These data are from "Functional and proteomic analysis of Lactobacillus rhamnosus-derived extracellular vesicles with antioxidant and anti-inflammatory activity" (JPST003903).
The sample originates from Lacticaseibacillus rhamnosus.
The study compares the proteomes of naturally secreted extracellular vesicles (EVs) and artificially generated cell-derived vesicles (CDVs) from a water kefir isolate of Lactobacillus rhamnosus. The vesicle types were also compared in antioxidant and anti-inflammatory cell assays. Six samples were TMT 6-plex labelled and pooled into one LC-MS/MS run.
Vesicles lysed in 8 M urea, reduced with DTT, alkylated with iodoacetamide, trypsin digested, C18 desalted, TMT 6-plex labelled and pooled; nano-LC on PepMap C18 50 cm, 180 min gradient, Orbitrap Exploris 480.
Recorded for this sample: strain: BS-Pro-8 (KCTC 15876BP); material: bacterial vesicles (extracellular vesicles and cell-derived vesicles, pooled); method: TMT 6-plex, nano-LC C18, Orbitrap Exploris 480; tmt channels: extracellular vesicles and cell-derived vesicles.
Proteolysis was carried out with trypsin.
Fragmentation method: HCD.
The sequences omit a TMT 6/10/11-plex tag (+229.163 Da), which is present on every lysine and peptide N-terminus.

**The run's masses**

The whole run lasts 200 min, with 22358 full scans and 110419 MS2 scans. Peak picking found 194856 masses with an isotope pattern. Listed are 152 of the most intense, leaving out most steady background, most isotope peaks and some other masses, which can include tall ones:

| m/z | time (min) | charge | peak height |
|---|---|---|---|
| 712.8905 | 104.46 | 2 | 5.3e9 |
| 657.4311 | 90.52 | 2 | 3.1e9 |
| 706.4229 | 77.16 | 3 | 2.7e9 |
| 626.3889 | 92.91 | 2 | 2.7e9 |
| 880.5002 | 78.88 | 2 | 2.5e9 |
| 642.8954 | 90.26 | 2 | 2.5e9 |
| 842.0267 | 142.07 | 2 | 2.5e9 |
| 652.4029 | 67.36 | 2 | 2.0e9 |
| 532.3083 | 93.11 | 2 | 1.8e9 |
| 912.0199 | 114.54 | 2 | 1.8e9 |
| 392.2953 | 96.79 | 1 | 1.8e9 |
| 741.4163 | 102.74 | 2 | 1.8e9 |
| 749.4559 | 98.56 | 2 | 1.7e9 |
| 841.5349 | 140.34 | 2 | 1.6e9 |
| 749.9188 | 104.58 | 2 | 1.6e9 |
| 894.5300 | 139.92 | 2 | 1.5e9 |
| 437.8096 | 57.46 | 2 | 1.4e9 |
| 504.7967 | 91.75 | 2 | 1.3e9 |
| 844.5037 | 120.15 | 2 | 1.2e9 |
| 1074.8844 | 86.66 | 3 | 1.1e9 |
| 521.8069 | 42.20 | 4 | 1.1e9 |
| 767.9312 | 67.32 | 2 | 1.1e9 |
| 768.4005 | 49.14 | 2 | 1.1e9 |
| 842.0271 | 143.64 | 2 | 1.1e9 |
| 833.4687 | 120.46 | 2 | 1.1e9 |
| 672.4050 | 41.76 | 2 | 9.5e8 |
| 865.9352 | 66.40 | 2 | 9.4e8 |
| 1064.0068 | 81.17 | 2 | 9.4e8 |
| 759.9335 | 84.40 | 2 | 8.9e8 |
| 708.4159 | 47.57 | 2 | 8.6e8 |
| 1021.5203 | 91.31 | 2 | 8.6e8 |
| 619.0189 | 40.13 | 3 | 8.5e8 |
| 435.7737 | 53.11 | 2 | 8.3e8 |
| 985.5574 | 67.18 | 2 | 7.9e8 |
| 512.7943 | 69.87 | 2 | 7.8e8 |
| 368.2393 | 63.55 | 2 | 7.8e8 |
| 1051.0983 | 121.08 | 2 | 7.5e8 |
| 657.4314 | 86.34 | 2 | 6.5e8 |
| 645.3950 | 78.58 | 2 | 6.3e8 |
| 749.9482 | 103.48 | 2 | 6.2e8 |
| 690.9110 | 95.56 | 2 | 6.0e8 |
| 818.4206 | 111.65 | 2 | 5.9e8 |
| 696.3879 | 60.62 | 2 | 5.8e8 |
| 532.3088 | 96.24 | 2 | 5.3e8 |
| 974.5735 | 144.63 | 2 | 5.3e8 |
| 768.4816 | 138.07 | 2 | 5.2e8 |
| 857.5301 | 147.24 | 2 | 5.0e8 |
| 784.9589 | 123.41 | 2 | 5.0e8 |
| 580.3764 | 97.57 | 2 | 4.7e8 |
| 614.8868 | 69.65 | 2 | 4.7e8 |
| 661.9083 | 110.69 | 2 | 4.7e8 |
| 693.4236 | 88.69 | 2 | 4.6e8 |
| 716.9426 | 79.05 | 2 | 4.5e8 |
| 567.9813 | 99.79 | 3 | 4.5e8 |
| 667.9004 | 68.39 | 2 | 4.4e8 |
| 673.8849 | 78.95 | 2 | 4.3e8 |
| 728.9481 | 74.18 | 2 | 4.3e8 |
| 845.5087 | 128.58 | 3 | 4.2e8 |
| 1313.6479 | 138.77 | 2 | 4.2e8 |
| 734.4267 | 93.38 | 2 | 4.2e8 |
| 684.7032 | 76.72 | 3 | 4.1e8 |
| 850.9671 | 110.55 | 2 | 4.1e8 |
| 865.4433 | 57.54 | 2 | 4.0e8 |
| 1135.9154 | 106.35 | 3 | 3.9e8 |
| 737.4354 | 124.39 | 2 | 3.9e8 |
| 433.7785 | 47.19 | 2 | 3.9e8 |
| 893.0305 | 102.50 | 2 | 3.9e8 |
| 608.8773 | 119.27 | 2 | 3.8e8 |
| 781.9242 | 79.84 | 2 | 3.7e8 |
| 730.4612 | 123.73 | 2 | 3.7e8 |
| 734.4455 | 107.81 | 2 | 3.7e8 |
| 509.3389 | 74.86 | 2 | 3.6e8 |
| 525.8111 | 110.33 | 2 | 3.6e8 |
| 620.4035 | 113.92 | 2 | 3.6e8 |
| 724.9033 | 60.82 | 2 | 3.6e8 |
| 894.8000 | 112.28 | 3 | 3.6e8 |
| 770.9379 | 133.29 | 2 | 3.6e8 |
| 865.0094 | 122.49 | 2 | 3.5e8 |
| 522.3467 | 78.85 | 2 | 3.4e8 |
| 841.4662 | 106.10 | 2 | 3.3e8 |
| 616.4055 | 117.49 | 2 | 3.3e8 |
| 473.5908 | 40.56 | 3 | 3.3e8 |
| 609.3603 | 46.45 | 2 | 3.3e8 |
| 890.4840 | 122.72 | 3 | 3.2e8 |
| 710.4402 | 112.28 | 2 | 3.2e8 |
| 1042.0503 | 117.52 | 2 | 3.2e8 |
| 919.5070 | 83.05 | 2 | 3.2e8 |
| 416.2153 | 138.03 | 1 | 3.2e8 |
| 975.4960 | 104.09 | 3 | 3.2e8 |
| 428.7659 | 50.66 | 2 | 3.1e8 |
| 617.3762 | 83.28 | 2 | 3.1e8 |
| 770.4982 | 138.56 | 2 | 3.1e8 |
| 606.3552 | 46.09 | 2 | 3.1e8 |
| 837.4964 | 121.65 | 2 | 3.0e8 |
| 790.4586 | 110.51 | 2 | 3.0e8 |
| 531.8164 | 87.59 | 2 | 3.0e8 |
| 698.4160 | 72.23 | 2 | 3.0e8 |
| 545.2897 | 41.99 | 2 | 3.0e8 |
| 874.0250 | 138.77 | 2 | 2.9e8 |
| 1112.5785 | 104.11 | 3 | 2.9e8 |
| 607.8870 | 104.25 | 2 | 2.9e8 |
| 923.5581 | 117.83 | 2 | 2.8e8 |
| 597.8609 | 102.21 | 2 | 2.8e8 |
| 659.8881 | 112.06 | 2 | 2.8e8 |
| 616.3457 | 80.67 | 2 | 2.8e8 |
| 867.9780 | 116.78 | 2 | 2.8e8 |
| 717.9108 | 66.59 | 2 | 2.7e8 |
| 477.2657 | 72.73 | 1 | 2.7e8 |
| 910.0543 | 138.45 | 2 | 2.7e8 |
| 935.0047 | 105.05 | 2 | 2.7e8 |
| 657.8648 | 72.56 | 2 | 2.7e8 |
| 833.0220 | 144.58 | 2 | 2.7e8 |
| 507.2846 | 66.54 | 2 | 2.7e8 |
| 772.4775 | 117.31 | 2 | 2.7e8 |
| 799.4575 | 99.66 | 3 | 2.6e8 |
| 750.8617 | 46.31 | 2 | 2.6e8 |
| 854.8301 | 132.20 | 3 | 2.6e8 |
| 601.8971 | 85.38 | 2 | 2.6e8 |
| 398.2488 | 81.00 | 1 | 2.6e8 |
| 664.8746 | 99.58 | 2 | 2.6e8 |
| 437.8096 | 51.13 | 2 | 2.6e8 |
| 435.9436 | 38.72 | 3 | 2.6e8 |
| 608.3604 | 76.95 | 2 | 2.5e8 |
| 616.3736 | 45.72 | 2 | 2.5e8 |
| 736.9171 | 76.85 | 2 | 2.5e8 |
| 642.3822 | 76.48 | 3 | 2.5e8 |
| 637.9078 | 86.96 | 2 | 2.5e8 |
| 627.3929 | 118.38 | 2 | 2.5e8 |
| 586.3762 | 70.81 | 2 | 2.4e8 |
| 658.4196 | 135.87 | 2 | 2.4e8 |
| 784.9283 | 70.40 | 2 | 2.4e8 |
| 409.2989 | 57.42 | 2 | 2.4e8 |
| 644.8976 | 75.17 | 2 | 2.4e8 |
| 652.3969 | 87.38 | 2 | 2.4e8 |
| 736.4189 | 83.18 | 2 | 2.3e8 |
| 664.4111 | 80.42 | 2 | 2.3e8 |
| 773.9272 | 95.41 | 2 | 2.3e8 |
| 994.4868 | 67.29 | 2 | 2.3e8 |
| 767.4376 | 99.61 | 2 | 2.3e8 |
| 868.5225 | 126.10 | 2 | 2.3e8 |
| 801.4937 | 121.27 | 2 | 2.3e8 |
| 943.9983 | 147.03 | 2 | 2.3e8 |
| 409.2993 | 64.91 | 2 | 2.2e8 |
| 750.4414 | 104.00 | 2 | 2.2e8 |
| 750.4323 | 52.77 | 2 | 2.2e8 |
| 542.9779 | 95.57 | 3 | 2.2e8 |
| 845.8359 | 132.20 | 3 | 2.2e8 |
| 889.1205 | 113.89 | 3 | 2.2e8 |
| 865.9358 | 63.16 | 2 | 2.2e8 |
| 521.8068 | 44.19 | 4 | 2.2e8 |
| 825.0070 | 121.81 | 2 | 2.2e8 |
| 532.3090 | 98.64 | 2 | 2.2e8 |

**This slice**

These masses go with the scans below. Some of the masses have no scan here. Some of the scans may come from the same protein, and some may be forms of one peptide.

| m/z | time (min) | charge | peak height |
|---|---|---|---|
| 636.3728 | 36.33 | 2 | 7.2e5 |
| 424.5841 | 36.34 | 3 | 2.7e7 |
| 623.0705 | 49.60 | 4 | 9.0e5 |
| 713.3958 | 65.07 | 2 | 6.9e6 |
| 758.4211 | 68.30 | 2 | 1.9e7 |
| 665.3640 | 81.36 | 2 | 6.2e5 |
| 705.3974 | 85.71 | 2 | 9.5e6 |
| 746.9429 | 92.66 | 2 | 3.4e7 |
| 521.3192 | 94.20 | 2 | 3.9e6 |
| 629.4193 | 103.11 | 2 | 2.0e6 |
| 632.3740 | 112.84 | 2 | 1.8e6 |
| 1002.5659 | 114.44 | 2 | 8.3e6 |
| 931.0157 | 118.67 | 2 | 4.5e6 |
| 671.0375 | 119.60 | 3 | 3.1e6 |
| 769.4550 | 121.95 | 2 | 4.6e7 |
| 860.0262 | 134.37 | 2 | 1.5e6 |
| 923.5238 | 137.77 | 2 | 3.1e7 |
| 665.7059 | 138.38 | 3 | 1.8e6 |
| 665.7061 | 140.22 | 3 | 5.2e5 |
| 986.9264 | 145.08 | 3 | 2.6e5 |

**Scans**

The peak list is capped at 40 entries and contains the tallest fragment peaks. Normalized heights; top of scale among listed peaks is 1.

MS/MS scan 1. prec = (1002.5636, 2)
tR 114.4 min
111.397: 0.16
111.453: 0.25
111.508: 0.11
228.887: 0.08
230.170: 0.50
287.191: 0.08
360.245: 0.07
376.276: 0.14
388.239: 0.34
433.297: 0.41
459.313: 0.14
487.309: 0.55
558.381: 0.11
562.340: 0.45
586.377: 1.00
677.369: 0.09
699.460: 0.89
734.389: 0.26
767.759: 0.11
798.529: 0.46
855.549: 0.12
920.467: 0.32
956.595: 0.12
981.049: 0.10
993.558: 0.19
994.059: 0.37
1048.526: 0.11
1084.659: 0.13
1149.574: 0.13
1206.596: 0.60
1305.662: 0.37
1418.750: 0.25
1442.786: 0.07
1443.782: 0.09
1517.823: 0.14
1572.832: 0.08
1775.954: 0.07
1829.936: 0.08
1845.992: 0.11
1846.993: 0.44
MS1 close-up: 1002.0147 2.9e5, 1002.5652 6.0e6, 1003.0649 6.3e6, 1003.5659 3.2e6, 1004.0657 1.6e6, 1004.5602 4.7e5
Peaks accounted for:
586.377: b4
699.460: b5
1206.596: y9
487.309: b3
230.170: tag ion
798.529: b6
562.340: y3
433.297: y2
994.059: p-H2O^2 isotope
1305.662: y10
388.239: b2
920.467: y6
734.389: y5
1418.750: y11
993.558: p-H2O^2
376.276: y1
1517.823: y12
459.313: a3
1149.574: y8
1084.659: b9
956.595: b8
855.549: b7
558.381: a4
1048.526: y7
1443.782: b12 isotope
677.369: y4
287.191: b1
1442.786: b12
360.245: a2
Plausible peptides:
- GTVVIVGTQWGDEGK	firm
Protein: Adenylosuccinate synthetase (purA, A0AAX0K710)

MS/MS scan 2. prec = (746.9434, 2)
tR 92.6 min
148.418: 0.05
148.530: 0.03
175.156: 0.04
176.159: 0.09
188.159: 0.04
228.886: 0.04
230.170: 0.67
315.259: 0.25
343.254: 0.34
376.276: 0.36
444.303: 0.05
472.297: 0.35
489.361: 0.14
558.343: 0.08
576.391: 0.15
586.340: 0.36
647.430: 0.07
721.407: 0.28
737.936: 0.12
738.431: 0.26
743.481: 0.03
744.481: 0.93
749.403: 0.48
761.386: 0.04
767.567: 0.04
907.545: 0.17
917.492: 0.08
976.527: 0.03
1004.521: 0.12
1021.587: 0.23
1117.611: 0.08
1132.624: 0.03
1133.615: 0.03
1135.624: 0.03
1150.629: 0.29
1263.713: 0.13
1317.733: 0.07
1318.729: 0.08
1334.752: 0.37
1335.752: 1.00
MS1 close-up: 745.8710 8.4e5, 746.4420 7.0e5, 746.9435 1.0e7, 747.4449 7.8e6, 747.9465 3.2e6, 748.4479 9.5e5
Peaks accounted for:
744.481: y5
230.170: tag ion
749.403: b4
586.340: b3
376.276: y1
472.297: b2
343.254: b1
1150.629: y8
721.407: a4
738.431: p-NH3^2
315.259: a1
1021.587: y7
907.545: y6
576.391: y3
489.361: y2
737.936: p-H2O^2
1004.521: b7
1117.611: b8
917.492: b6
558.343: a3
647.430: y4
444.303: a2
976.527: a7
1132.624: y8-H2O
Plausible peptides:
- IENYPASLK	firm
Protein: Adenylosuccinate synthetase (purA, A0AAX0K710)

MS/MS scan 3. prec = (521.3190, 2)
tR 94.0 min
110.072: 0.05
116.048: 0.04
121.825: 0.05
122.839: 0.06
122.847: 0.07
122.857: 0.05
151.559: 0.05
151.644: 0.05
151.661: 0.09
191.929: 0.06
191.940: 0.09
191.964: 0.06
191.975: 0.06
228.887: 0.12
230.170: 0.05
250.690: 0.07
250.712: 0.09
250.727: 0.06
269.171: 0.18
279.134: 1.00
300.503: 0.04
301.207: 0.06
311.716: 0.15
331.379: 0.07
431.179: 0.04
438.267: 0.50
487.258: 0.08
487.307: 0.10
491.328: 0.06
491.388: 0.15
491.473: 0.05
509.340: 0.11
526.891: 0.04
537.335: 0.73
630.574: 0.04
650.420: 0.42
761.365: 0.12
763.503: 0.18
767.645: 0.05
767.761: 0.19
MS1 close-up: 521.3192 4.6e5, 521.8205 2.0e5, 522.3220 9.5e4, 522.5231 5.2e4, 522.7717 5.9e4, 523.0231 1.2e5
Peaks accounted for:
279.134: y2
537.335: b3
438.267: b2
650.420: b4
763.503: b5
509.340: a3
301.207: b1
230.170: tag ion
110.072: immonium H
Plausible peptides:
- AHVILPY	good
Protein: Adenylosuccinate synthetase (purA, A0AAX0K710)

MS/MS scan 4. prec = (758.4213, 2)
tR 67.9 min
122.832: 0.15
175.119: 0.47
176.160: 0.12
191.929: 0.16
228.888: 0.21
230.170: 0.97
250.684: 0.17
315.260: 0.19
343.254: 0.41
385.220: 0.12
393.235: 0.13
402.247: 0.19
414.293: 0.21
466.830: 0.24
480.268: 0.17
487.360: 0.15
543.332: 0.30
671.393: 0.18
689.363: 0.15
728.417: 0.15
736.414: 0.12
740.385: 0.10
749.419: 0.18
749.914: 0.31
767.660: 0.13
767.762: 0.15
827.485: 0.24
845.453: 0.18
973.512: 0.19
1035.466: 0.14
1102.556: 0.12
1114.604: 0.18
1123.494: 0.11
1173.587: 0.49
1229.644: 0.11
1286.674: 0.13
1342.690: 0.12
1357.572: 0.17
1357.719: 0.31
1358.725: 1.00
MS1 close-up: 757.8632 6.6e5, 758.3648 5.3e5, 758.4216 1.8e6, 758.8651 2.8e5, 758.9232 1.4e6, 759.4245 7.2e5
Peaks accounted for:
230.170: tag ion
1173.587: y11
175.119: y1
343.254: b1
749.914: p-NH3^2
543.332: b3
827.485: b6
414.293: b2
973.512: y9
315.260: a1
402.247: y3
1114.604: b9
671.393: b4
749.419: p-H2O^2
845.453: y8
689.363: y6
728.417: b5
385.220: y3-NH3
1102.556: y10
Plausible peptides:
- LAEQGVTGENLR	firm
Protein: Adenylosuccinate synthetase (purA, A0AAX0K710)

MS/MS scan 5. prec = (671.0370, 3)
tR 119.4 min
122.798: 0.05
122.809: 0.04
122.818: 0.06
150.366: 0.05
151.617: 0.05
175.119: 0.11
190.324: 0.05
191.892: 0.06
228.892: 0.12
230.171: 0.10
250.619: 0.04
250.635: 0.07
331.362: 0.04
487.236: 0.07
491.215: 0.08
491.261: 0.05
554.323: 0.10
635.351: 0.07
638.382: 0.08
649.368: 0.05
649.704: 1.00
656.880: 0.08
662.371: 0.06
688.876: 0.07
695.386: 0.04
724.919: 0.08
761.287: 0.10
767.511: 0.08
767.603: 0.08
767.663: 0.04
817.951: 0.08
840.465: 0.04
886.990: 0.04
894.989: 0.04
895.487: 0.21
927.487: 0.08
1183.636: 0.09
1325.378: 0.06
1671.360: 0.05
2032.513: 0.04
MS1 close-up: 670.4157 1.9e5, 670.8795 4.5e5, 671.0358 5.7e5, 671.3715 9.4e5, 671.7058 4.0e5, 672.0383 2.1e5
Peaks accounted for:
649.704: p-CH4SO^3
175.119: y1
554.323: y7^2
230.171: tag ion
724.919: y10^2
817.951: y12^2
635.351: y5
688.876: b8^2
840.465: b6-CH4SO
Plausible peptides:
- M[+15.9949]ADLLDKDIFAER	good
Protein: Adenylosuccinate synthetase (purA, A0AAX0K710)

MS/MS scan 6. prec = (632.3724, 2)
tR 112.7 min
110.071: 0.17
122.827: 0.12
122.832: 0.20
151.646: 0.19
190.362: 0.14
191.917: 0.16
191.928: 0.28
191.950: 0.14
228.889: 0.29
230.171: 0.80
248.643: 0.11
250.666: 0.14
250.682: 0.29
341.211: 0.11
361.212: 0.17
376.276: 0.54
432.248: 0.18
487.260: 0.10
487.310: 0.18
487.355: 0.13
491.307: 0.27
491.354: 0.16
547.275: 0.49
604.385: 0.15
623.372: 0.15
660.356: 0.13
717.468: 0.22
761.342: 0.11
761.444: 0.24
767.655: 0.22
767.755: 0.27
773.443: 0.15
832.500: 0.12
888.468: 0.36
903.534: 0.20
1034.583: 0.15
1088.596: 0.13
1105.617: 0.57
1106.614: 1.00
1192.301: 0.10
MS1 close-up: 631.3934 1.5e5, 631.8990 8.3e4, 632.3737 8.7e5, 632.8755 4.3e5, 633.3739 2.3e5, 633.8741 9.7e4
Peaks accounted for:
230.171: tag ion
376.276: y1
547.275: b3
888.468: b6
491.307: y2
717.468: y4
903.534: y6
432.248: b2
361.212: b1
773.443: b5
604.385: y3
623.372: p-H2O^2
660.356: b4
832.500: y5
Plausible peptides:
- MADLLDK	firm
Protein: Adenylosuccinate synthetase (purA, A0AAX0K710)

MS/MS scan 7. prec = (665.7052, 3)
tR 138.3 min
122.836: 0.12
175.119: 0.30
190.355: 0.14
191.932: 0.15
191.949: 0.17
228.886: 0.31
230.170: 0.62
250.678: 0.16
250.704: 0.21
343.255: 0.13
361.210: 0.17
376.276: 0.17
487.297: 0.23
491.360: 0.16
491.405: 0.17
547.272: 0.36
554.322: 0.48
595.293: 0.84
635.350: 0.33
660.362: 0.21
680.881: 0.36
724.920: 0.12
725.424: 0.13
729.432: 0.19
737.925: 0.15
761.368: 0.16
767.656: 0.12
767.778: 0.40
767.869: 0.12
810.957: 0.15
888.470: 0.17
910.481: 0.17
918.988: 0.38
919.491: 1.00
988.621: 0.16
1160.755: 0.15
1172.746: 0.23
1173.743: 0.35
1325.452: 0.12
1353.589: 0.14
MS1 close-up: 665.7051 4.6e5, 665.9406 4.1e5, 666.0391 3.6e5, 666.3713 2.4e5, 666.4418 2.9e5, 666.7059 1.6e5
Compared with scan 5, the neutral mass is about 16.00 Da lighter. Shared peaks include that scan's y1, y5, y7^2 and y10^2. Moved by the same mass, divided by the ion's charge: scan 5's b8^2 to 680.881.
Peaks accounted for:
230.170: tag ion
554.322: y7^2
680.881: b8^2
547.272: b3
635.350: y5
175.119: y1
660.362: b4
361.210: b1
888.470: b6
810.957: b10^2
725.424: y10^2 isotope
724.920: y10^2
Plausible peptides:
- MADLLDKDIFAER	firm
Protein: Adenylosuccinate synthetase (purA, A0AAX0K710)

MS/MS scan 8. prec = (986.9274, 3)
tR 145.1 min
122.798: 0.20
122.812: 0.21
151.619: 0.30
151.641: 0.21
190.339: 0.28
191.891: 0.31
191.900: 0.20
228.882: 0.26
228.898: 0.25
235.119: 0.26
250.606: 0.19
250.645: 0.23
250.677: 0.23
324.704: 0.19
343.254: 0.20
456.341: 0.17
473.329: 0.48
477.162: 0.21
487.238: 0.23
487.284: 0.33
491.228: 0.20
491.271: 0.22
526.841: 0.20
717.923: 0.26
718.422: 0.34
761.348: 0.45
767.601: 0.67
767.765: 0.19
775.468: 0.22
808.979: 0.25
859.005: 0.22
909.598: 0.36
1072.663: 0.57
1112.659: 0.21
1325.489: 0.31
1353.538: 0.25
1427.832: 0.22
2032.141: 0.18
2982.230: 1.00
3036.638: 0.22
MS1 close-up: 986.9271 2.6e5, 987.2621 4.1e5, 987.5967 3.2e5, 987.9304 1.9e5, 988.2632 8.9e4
Peaks accounted for:
1072.663: b8
473.329: y2
909.598: b7
718.422: b11^2 isotope
717.923: b11^2
808.979: b13-H2O^2
859.005: b14-NH3^2
1112.659: y9
343.254: b1
2032.141: y17-H2O
456.341: b2
Plausible peptides:
- LIPSGVLYPHQLSVIGNGVVVNPK	good
Protein: Adenylosuccinate synthetase (purA, A0AAX0K710)

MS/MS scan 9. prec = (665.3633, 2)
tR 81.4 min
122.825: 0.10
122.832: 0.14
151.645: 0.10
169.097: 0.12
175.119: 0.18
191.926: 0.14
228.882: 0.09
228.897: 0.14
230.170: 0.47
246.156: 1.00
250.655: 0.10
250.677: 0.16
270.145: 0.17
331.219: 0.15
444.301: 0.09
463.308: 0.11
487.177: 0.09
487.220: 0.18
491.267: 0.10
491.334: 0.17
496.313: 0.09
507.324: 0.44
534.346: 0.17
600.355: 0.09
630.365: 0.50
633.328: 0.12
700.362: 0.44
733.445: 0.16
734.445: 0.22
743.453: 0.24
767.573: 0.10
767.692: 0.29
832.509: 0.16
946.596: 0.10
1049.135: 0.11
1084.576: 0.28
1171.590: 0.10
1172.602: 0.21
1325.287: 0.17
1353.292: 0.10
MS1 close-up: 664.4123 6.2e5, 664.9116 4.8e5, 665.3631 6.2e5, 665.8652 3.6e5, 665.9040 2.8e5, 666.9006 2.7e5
Peaks accounted for:
246.156: y2
630.365: b4
230.170: tag ion
700.362: y6
1084.576: b8
743.453: b5
175.119: y1
331.219: b1
444.301: b2
Plausible peptides:
- TLADLPEN[+0.9840]AR	firm
Protein: Adenylosuccinate synthetase (purA, A0AAX0K710)

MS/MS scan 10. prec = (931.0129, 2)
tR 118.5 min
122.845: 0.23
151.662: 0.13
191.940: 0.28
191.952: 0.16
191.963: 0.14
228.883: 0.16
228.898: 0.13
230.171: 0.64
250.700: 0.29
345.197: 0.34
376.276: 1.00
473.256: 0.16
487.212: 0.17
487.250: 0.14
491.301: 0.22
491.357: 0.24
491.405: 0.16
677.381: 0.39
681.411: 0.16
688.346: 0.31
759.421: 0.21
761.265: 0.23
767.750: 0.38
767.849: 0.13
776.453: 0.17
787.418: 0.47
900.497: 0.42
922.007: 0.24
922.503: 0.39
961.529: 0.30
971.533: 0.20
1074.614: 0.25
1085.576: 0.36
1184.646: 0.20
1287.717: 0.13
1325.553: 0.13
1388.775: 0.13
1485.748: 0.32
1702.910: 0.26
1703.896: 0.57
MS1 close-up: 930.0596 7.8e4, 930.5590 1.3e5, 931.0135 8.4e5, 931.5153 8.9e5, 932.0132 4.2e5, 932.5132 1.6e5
Peaks accounted for:
376.276: y1
230.171: tag ion
787.418: b5
900.497: b6
922.503: p-NH3^2
677.381: y3
1085.576: b8
345.197: b1
1485.748: b11
688.346: b4
961.529: y6
1074.614: y7
922.007: p-H2O^2
491.301: y2
759.421: y4-NH3
971.533: b7
1184.646: b9
776.453: y4
473.256: b2
1388.775: y10
1287.717: y9
Plausible peptides:
- DQTNVIANVWDK	firm
Protein: Adenylosuccinate synthetase (purA, A0AAX0K710)

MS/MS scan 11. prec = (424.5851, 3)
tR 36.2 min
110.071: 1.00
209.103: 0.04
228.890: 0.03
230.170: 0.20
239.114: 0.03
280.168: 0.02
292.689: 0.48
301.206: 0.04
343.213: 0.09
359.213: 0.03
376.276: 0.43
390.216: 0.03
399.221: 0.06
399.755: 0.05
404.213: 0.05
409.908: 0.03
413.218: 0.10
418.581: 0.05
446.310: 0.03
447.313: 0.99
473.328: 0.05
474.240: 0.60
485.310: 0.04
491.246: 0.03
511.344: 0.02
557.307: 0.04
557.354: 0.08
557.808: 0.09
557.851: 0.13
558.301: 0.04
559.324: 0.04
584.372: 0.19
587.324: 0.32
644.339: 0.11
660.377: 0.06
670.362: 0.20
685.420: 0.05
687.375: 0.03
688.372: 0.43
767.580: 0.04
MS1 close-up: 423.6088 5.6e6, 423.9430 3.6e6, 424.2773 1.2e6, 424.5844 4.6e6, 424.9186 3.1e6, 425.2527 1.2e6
Peaks accounted for:
110.071: immonium H
447.313: y2
474.240: b2
292.689: y3^2
376.276: y1
688.372: b4
587.324: b3
230.170: tag ion
670.362: b4-H2O
584.372: y3
413.218: b5^2
343.213: y4^2
660.377: a4
399.755: y5^2
418.581: p-H2O^3
404.213: b5-H2O^2
685.420: y4
209.103: int HA
559.324: a3
239.114: int TH
359.213: b1
Plausible peptides:
- EDITHAK	firm
Protein: Adenylosuccinate synthetase (purA, A0AAX0K710)

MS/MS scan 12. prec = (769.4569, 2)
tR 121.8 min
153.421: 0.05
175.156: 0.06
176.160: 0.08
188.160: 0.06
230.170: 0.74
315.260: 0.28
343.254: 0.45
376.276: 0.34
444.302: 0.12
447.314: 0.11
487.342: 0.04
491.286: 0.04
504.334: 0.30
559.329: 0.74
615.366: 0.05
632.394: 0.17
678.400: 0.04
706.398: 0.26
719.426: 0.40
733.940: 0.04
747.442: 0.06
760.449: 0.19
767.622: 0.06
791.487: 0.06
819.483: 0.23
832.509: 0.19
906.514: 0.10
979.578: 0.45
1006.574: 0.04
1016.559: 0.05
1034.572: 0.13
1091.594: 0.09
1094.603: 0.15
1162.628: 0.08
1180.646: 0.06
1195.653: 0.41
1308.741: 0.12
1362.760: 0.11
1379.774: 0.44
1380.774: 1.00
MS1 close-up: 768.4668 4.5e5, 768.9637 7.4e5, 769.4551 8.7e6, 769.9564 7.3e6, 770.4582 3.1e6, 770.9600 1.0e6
Peaks accounted for:
230.170: tag ion
559.329: b3
343.254: b1
979.578: y7
1195.653: y9
719.426: y5
376.276: y1
504.334: y3
315.260: a1
706.398: b4
819.483: b5
760.449: p-H2O^2
832.509: y6
632.394: y4
1094.603: y8
1034.572: b7
444.302: b2
447.314: y2
906.514: b6
1091.594: b8
1162.628: b9
791.487: a5
1016.559: b7-H2O
615.366: y4-NH3
1006.574: a7
678.400: a4
Plausible peptides:
- ITDFLSQGAK	firm
Protein: Adenylosuccinate synthetase (purA, A0AAX0K710)

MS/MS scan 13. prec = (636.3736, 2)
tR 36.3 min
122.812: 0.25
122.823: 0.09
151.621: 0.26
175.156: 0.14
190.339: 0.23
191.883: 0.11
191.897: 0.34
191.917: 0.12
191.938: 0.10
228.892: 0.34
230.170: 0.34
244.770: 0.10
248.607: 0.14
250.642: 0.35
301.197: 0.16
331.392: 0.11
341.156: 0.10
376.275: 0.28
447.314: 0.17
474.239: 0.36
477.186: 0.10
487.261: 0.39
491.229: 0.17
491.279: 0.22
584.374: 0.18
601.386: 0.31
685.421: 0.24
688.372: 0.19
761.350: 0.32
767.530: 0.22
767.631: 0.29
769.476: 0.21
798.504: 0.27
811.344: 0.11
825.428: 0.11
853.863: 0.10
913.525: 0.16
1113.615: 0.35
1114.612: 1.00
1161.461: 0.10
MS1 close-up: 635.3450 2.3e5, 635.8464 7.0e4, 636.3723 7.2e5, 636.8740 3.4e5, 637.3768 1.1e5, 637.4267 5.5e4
Same neutral mass as scan 11, in a different charge state and at about the same time. The peaks in common include that scan's b2, b4, y1, y2, y3 and y4.
Peaks accounted for:
474.239: b2
230.170: tag ion
376.275: y1
798.504: y5
685.421: y4
688.372: b4
584.374: y3
447.314: y2
913.525: y6
825.428: b5
Plausible peptides:
- EDITHAK	firm
Protein: Adenylosuccinate synthetase (purA, A0AAX0K710)

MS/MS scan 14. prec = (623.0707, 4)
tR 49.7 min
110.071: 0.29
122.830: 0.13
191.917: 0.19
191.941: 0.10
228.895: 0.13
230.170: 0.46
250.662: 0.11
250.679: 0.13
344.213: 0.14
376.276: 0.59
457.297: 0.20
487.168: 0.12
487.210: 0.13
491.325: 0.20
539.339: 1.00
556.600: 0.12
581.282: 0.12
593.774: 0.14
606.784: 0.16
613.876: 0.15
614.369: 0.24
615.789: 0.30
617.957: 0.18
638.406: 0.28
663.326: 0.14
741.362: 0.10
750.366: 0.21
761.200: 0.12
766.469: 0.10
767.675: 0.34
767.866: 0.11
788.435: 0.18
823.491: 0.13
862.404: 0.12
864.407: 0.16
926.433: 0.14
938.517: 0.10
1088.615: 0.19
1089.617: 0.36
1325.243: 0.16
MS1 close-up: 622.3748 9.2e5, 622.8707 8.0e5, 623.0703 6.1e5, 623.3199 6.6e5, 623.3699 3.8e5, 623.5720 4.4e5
Peaks accounted for:
539.339: y2
376.276: y1
230.170: tag ion
615.789: b10^2
110.071: immonium H
638.406: y3
750.366: b5
617.957: b16^3
864.407: b6
606.784: b10-H2O^2
663.326: b11-H2O^2
926.433: b16^2
823.491: y5
862.404: b15^2
767.866: b13-NH3^2
938.517: y6
766.469: y4
Plausible peptides:
- YQGGDNAGHTIHAN[+0.9840]GQVYK	firm
Protein: Adenylosuccinate synthetase (purA, A0AAX0K710)

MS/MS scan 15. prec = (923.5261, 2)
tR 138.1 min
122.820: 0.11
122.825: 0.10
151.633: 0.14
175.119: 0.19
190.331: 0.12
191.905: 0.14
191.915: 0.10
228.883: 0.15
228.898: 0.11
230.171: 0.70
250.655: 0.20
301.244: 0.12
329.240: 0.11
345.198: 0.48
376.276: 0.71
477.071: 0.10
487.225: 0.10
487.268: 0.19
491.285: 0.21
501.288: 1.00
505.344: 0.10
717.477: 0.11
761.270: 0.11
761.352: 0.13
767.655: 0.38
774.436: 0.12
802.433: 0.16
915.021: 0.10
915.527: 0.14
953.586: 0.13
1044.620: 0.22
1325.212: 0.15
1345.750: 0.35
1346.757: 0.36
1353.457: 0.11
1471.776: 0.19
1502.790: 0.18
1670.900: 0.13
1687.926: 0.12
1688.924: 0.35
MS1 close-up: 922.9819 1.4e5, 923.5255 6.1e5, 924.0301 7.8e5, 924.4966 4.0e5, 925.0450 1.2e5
Peaks accounted for:
501.288: b3
376.276: y1
230.171: tag ion
1346.757: y10 isotope
1345.750: y10
1044.620: y7
802.433: b6
915.527: p-NH3^2 isotope
301.244: a1
774.436: a6
717.477: y4
329.240: b1
915.021: p-NH3^2
Plausible peptides:
- VGDGPFPTELLDK	tentative
Protein: Adenylosuccinate synthetase (purA, A0AAX0K710), if the peptide is right

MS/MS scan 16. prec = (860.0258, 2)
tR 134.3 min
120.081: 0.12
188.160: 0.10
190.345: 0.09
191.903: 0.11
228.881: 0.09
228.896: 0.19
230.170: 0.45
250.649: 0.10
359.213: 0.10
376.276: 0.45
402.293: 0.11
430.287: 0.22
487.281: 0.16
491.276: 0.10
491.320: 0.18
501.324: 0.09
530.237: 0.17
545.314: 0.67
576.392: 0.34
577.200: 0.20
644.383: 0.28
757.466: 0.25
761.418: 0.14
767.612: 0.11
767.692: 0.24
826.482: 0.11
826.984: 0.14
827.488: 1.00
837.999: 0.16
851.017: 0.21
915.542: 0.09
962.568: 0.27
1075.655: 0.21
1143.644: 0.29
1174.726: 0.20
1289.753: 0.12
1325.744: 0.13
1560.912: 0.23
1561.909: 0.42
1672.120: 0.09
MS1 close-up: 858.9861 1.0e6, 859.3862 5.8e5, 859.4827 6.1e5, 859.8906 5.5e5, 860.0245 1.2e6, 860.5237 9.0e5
Peaks accounted for:
545.314: b3
230.170: tag ion
376.276: y1
576.392: y3
1143.644: b9
644.383: b4
962.568: y7
757.466: b5
430.287: b2
1075.655: y8
851.017: p-H2O^2
1174.726: y9
1325.744: b11-H2O
1289.753: y10
402.293: a2
915.542: b7
Plausible peptides:
- SIDVLTGLDTVK	firm
Protein: Adenylosuccinate synthetase (purA, A0AAX0K710)

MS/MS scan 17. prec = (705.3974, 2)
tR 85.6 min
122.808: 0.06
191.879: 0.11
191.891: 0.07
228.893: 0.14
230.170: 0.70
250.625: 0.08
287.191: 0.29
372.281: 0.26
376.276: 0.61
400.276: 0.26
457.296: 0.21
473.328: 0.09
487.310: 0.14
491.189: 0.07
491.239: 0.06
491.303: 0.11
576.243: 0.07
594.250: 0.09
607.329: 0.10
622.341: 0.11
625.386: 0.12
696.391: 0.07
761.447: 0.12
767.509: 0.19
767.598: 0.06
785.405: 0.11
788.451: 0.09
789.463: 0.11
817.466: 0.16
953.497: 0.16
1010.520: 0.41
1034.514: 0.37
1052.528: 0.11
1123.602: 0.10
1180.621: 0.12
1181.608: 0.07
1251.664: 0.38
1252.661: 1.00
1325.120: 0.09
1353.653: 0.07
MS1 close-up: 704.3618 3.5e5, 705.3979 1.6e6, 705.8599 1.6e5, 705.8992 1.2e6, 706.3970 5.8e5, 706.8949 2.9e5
Peaks accounted for:
230.170: tag ion
376.276: y1
1010.520: y7
1034.514: b8
287.191: b1
400.276: b2
372.281: a2
457.296: b3
953.497: y6
625.386: b5
622.341: y3
491.303: y2
785.405: y4
1123.602: y8
788.451: b6
696.391: p-H2O^2
Plausible peptides:
- GIGPAYMDK	firm
Protein: Adenylosuccinate synthetase (purA, A0AAX0K710)

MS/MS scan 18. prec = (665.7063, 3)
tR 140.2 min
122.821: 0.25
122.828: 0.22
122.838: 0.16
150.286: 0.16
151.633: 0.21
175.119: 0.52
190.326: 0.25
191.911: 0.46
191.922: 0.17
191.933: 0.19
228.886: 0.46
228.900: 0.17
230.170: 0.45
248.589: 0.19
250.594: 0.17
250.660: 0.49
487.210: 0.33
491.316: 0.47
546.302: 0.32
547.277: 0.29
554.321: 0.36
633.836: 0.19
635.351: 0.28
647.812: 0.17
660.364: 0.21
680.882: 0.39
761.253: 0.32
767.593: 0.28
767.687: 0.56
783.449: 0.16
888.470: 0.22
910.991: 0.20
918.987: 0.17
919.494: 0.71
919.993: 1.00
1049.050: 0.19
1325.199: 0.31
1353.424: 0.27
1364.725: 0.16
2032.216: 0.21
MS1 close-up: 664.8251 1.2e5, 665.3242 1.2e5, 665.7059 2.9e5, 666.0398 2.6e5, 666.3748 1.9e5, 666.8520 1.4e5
The same precursor as scan 7, but 2 min later. Recurring here: scan 7's b3, b4, b6, b8^2, y1, y5 and y7^2.
Peaks accounted for:
175.119: y1
230.170: tag ion
680.882: b8^2
554.321: y7^2
547.277: b3
635.351: y5
888.470: b6
660.364: b4
910.991: b12^2
Plausible peptides:
- MADLLDKDIFAER	good
Protein: Adenylosuccinate synthetase (purA, A0AAX0K710)

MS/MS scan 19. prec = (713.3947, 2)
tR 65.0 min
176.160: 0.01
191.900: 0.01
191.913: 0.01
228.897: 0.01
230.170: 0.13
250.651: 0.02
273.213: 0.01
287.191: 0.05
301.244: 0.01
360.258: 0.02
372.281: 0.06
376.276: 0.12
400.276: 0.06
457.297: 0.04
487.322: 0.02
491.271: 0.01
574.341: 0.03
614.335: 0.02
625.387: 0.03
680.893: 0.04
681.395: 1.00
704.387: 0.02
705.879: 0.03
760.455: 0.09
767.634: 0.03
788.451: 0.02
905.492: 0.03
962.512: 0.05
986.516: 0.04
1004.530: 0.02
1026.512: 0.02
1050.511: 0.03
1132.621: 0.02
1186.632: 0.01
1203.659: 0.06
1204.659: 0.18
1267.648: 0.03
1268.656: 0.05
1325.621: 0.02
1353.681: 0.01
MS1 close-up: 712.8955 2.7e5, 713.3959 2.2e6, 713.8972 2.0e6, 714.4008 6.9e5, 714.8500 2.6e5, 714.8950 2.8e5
Compared with scan 17, the neutral mass is about 15.99 Da heavier. The peaks in common include that scan's b1, b2, b3, b5, b6 and y1. Moved by the same mass: that scan's b8 to 1050.511, y7 to 1026.512.
Peaks accounted for:
681.395: p-CH4SO^2
230.170: tag ion
376.276: y1
760.455: a6
372.281: a2
400.276: b2
962.512: y7-CH4SO
287.191: b1
986.516: b8-CH4SO
457.297: b3
574.341: y3-CH4SO
905.492: y6-CH4SO
625.387: b5
1050.511: b8
788.451: b6
704.387: p-H2O^2
1026.512: y7
Plausible peptides:
- GIGPAYM[+15.9949]DK	firm
Protein: Adenylosuccinate synthetase (purA, A0AAX0K710)

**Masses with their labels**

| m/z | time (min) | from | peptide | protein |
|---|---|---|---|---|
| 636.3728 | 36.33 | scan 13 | EDITHAK | purA |
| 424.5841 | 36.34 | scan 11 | EDITHAK | purA |
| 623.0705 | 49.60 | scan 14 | YQGGDNAGHTIHAN[+0.9840]GQVYK | purA |
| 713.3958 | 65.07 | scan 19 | GIGPAYM[+15.9949]DK | purA |
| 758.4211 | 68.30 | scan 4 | LAEQGVTGENLR | purA |
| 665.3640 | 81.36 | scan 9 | TLADLPEN[+0.9840]AR | purA |
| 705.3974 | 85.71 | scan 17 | GIGPAYMDK | purA |
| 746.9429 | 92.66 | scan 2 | IENYPASLK | purA |
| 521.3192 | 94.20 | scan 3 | AHVILPY | purA |
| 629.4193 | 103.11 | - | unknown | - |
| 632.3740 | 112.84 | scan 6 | MADLLDK | purA |
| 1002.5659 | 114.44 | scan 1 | GTVVIVGTQWGDEGK | purA |
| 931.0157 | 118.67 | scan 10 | DQTNVIANVWDK | purA |
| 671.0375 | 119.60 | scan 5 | M[+15.9949]ADLLDKDIFAER | purA |
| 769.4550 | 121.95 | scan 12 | ITDFLSQGAK | purA |
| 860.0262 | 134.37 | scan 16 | SIDVLTGLDTVK | purA |
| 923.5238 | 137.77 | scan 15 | VGDGPFPTELLDK (uncertain) | purA, if the peptide is right |
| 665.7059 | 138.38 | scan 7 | MADLLDKDIFAER | purA |
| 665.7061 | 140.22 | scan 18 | MADLLDKDIFAER | purA |
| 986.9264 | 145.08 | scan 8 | LIPSGVLYPHQLSVIGNGVVVNPK | purA |

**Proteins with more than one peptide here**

- Scans 1, 2, 3, 4, 5, 6, 7, 8, 9, 10, 11, 12, 13, 14, 16, 17, 18 and 19: 14 peptides of Adenylosuccinate synthetase (purA, A0AAX0K710). These scans cover residues 2-16, 19-28, 33-51, 54-77, 86-97, 102-108, 131-139, 147-159, 329-340, 352-360, 377-393 and 417-428 of its 430 residues. Scan 15 may belong here too.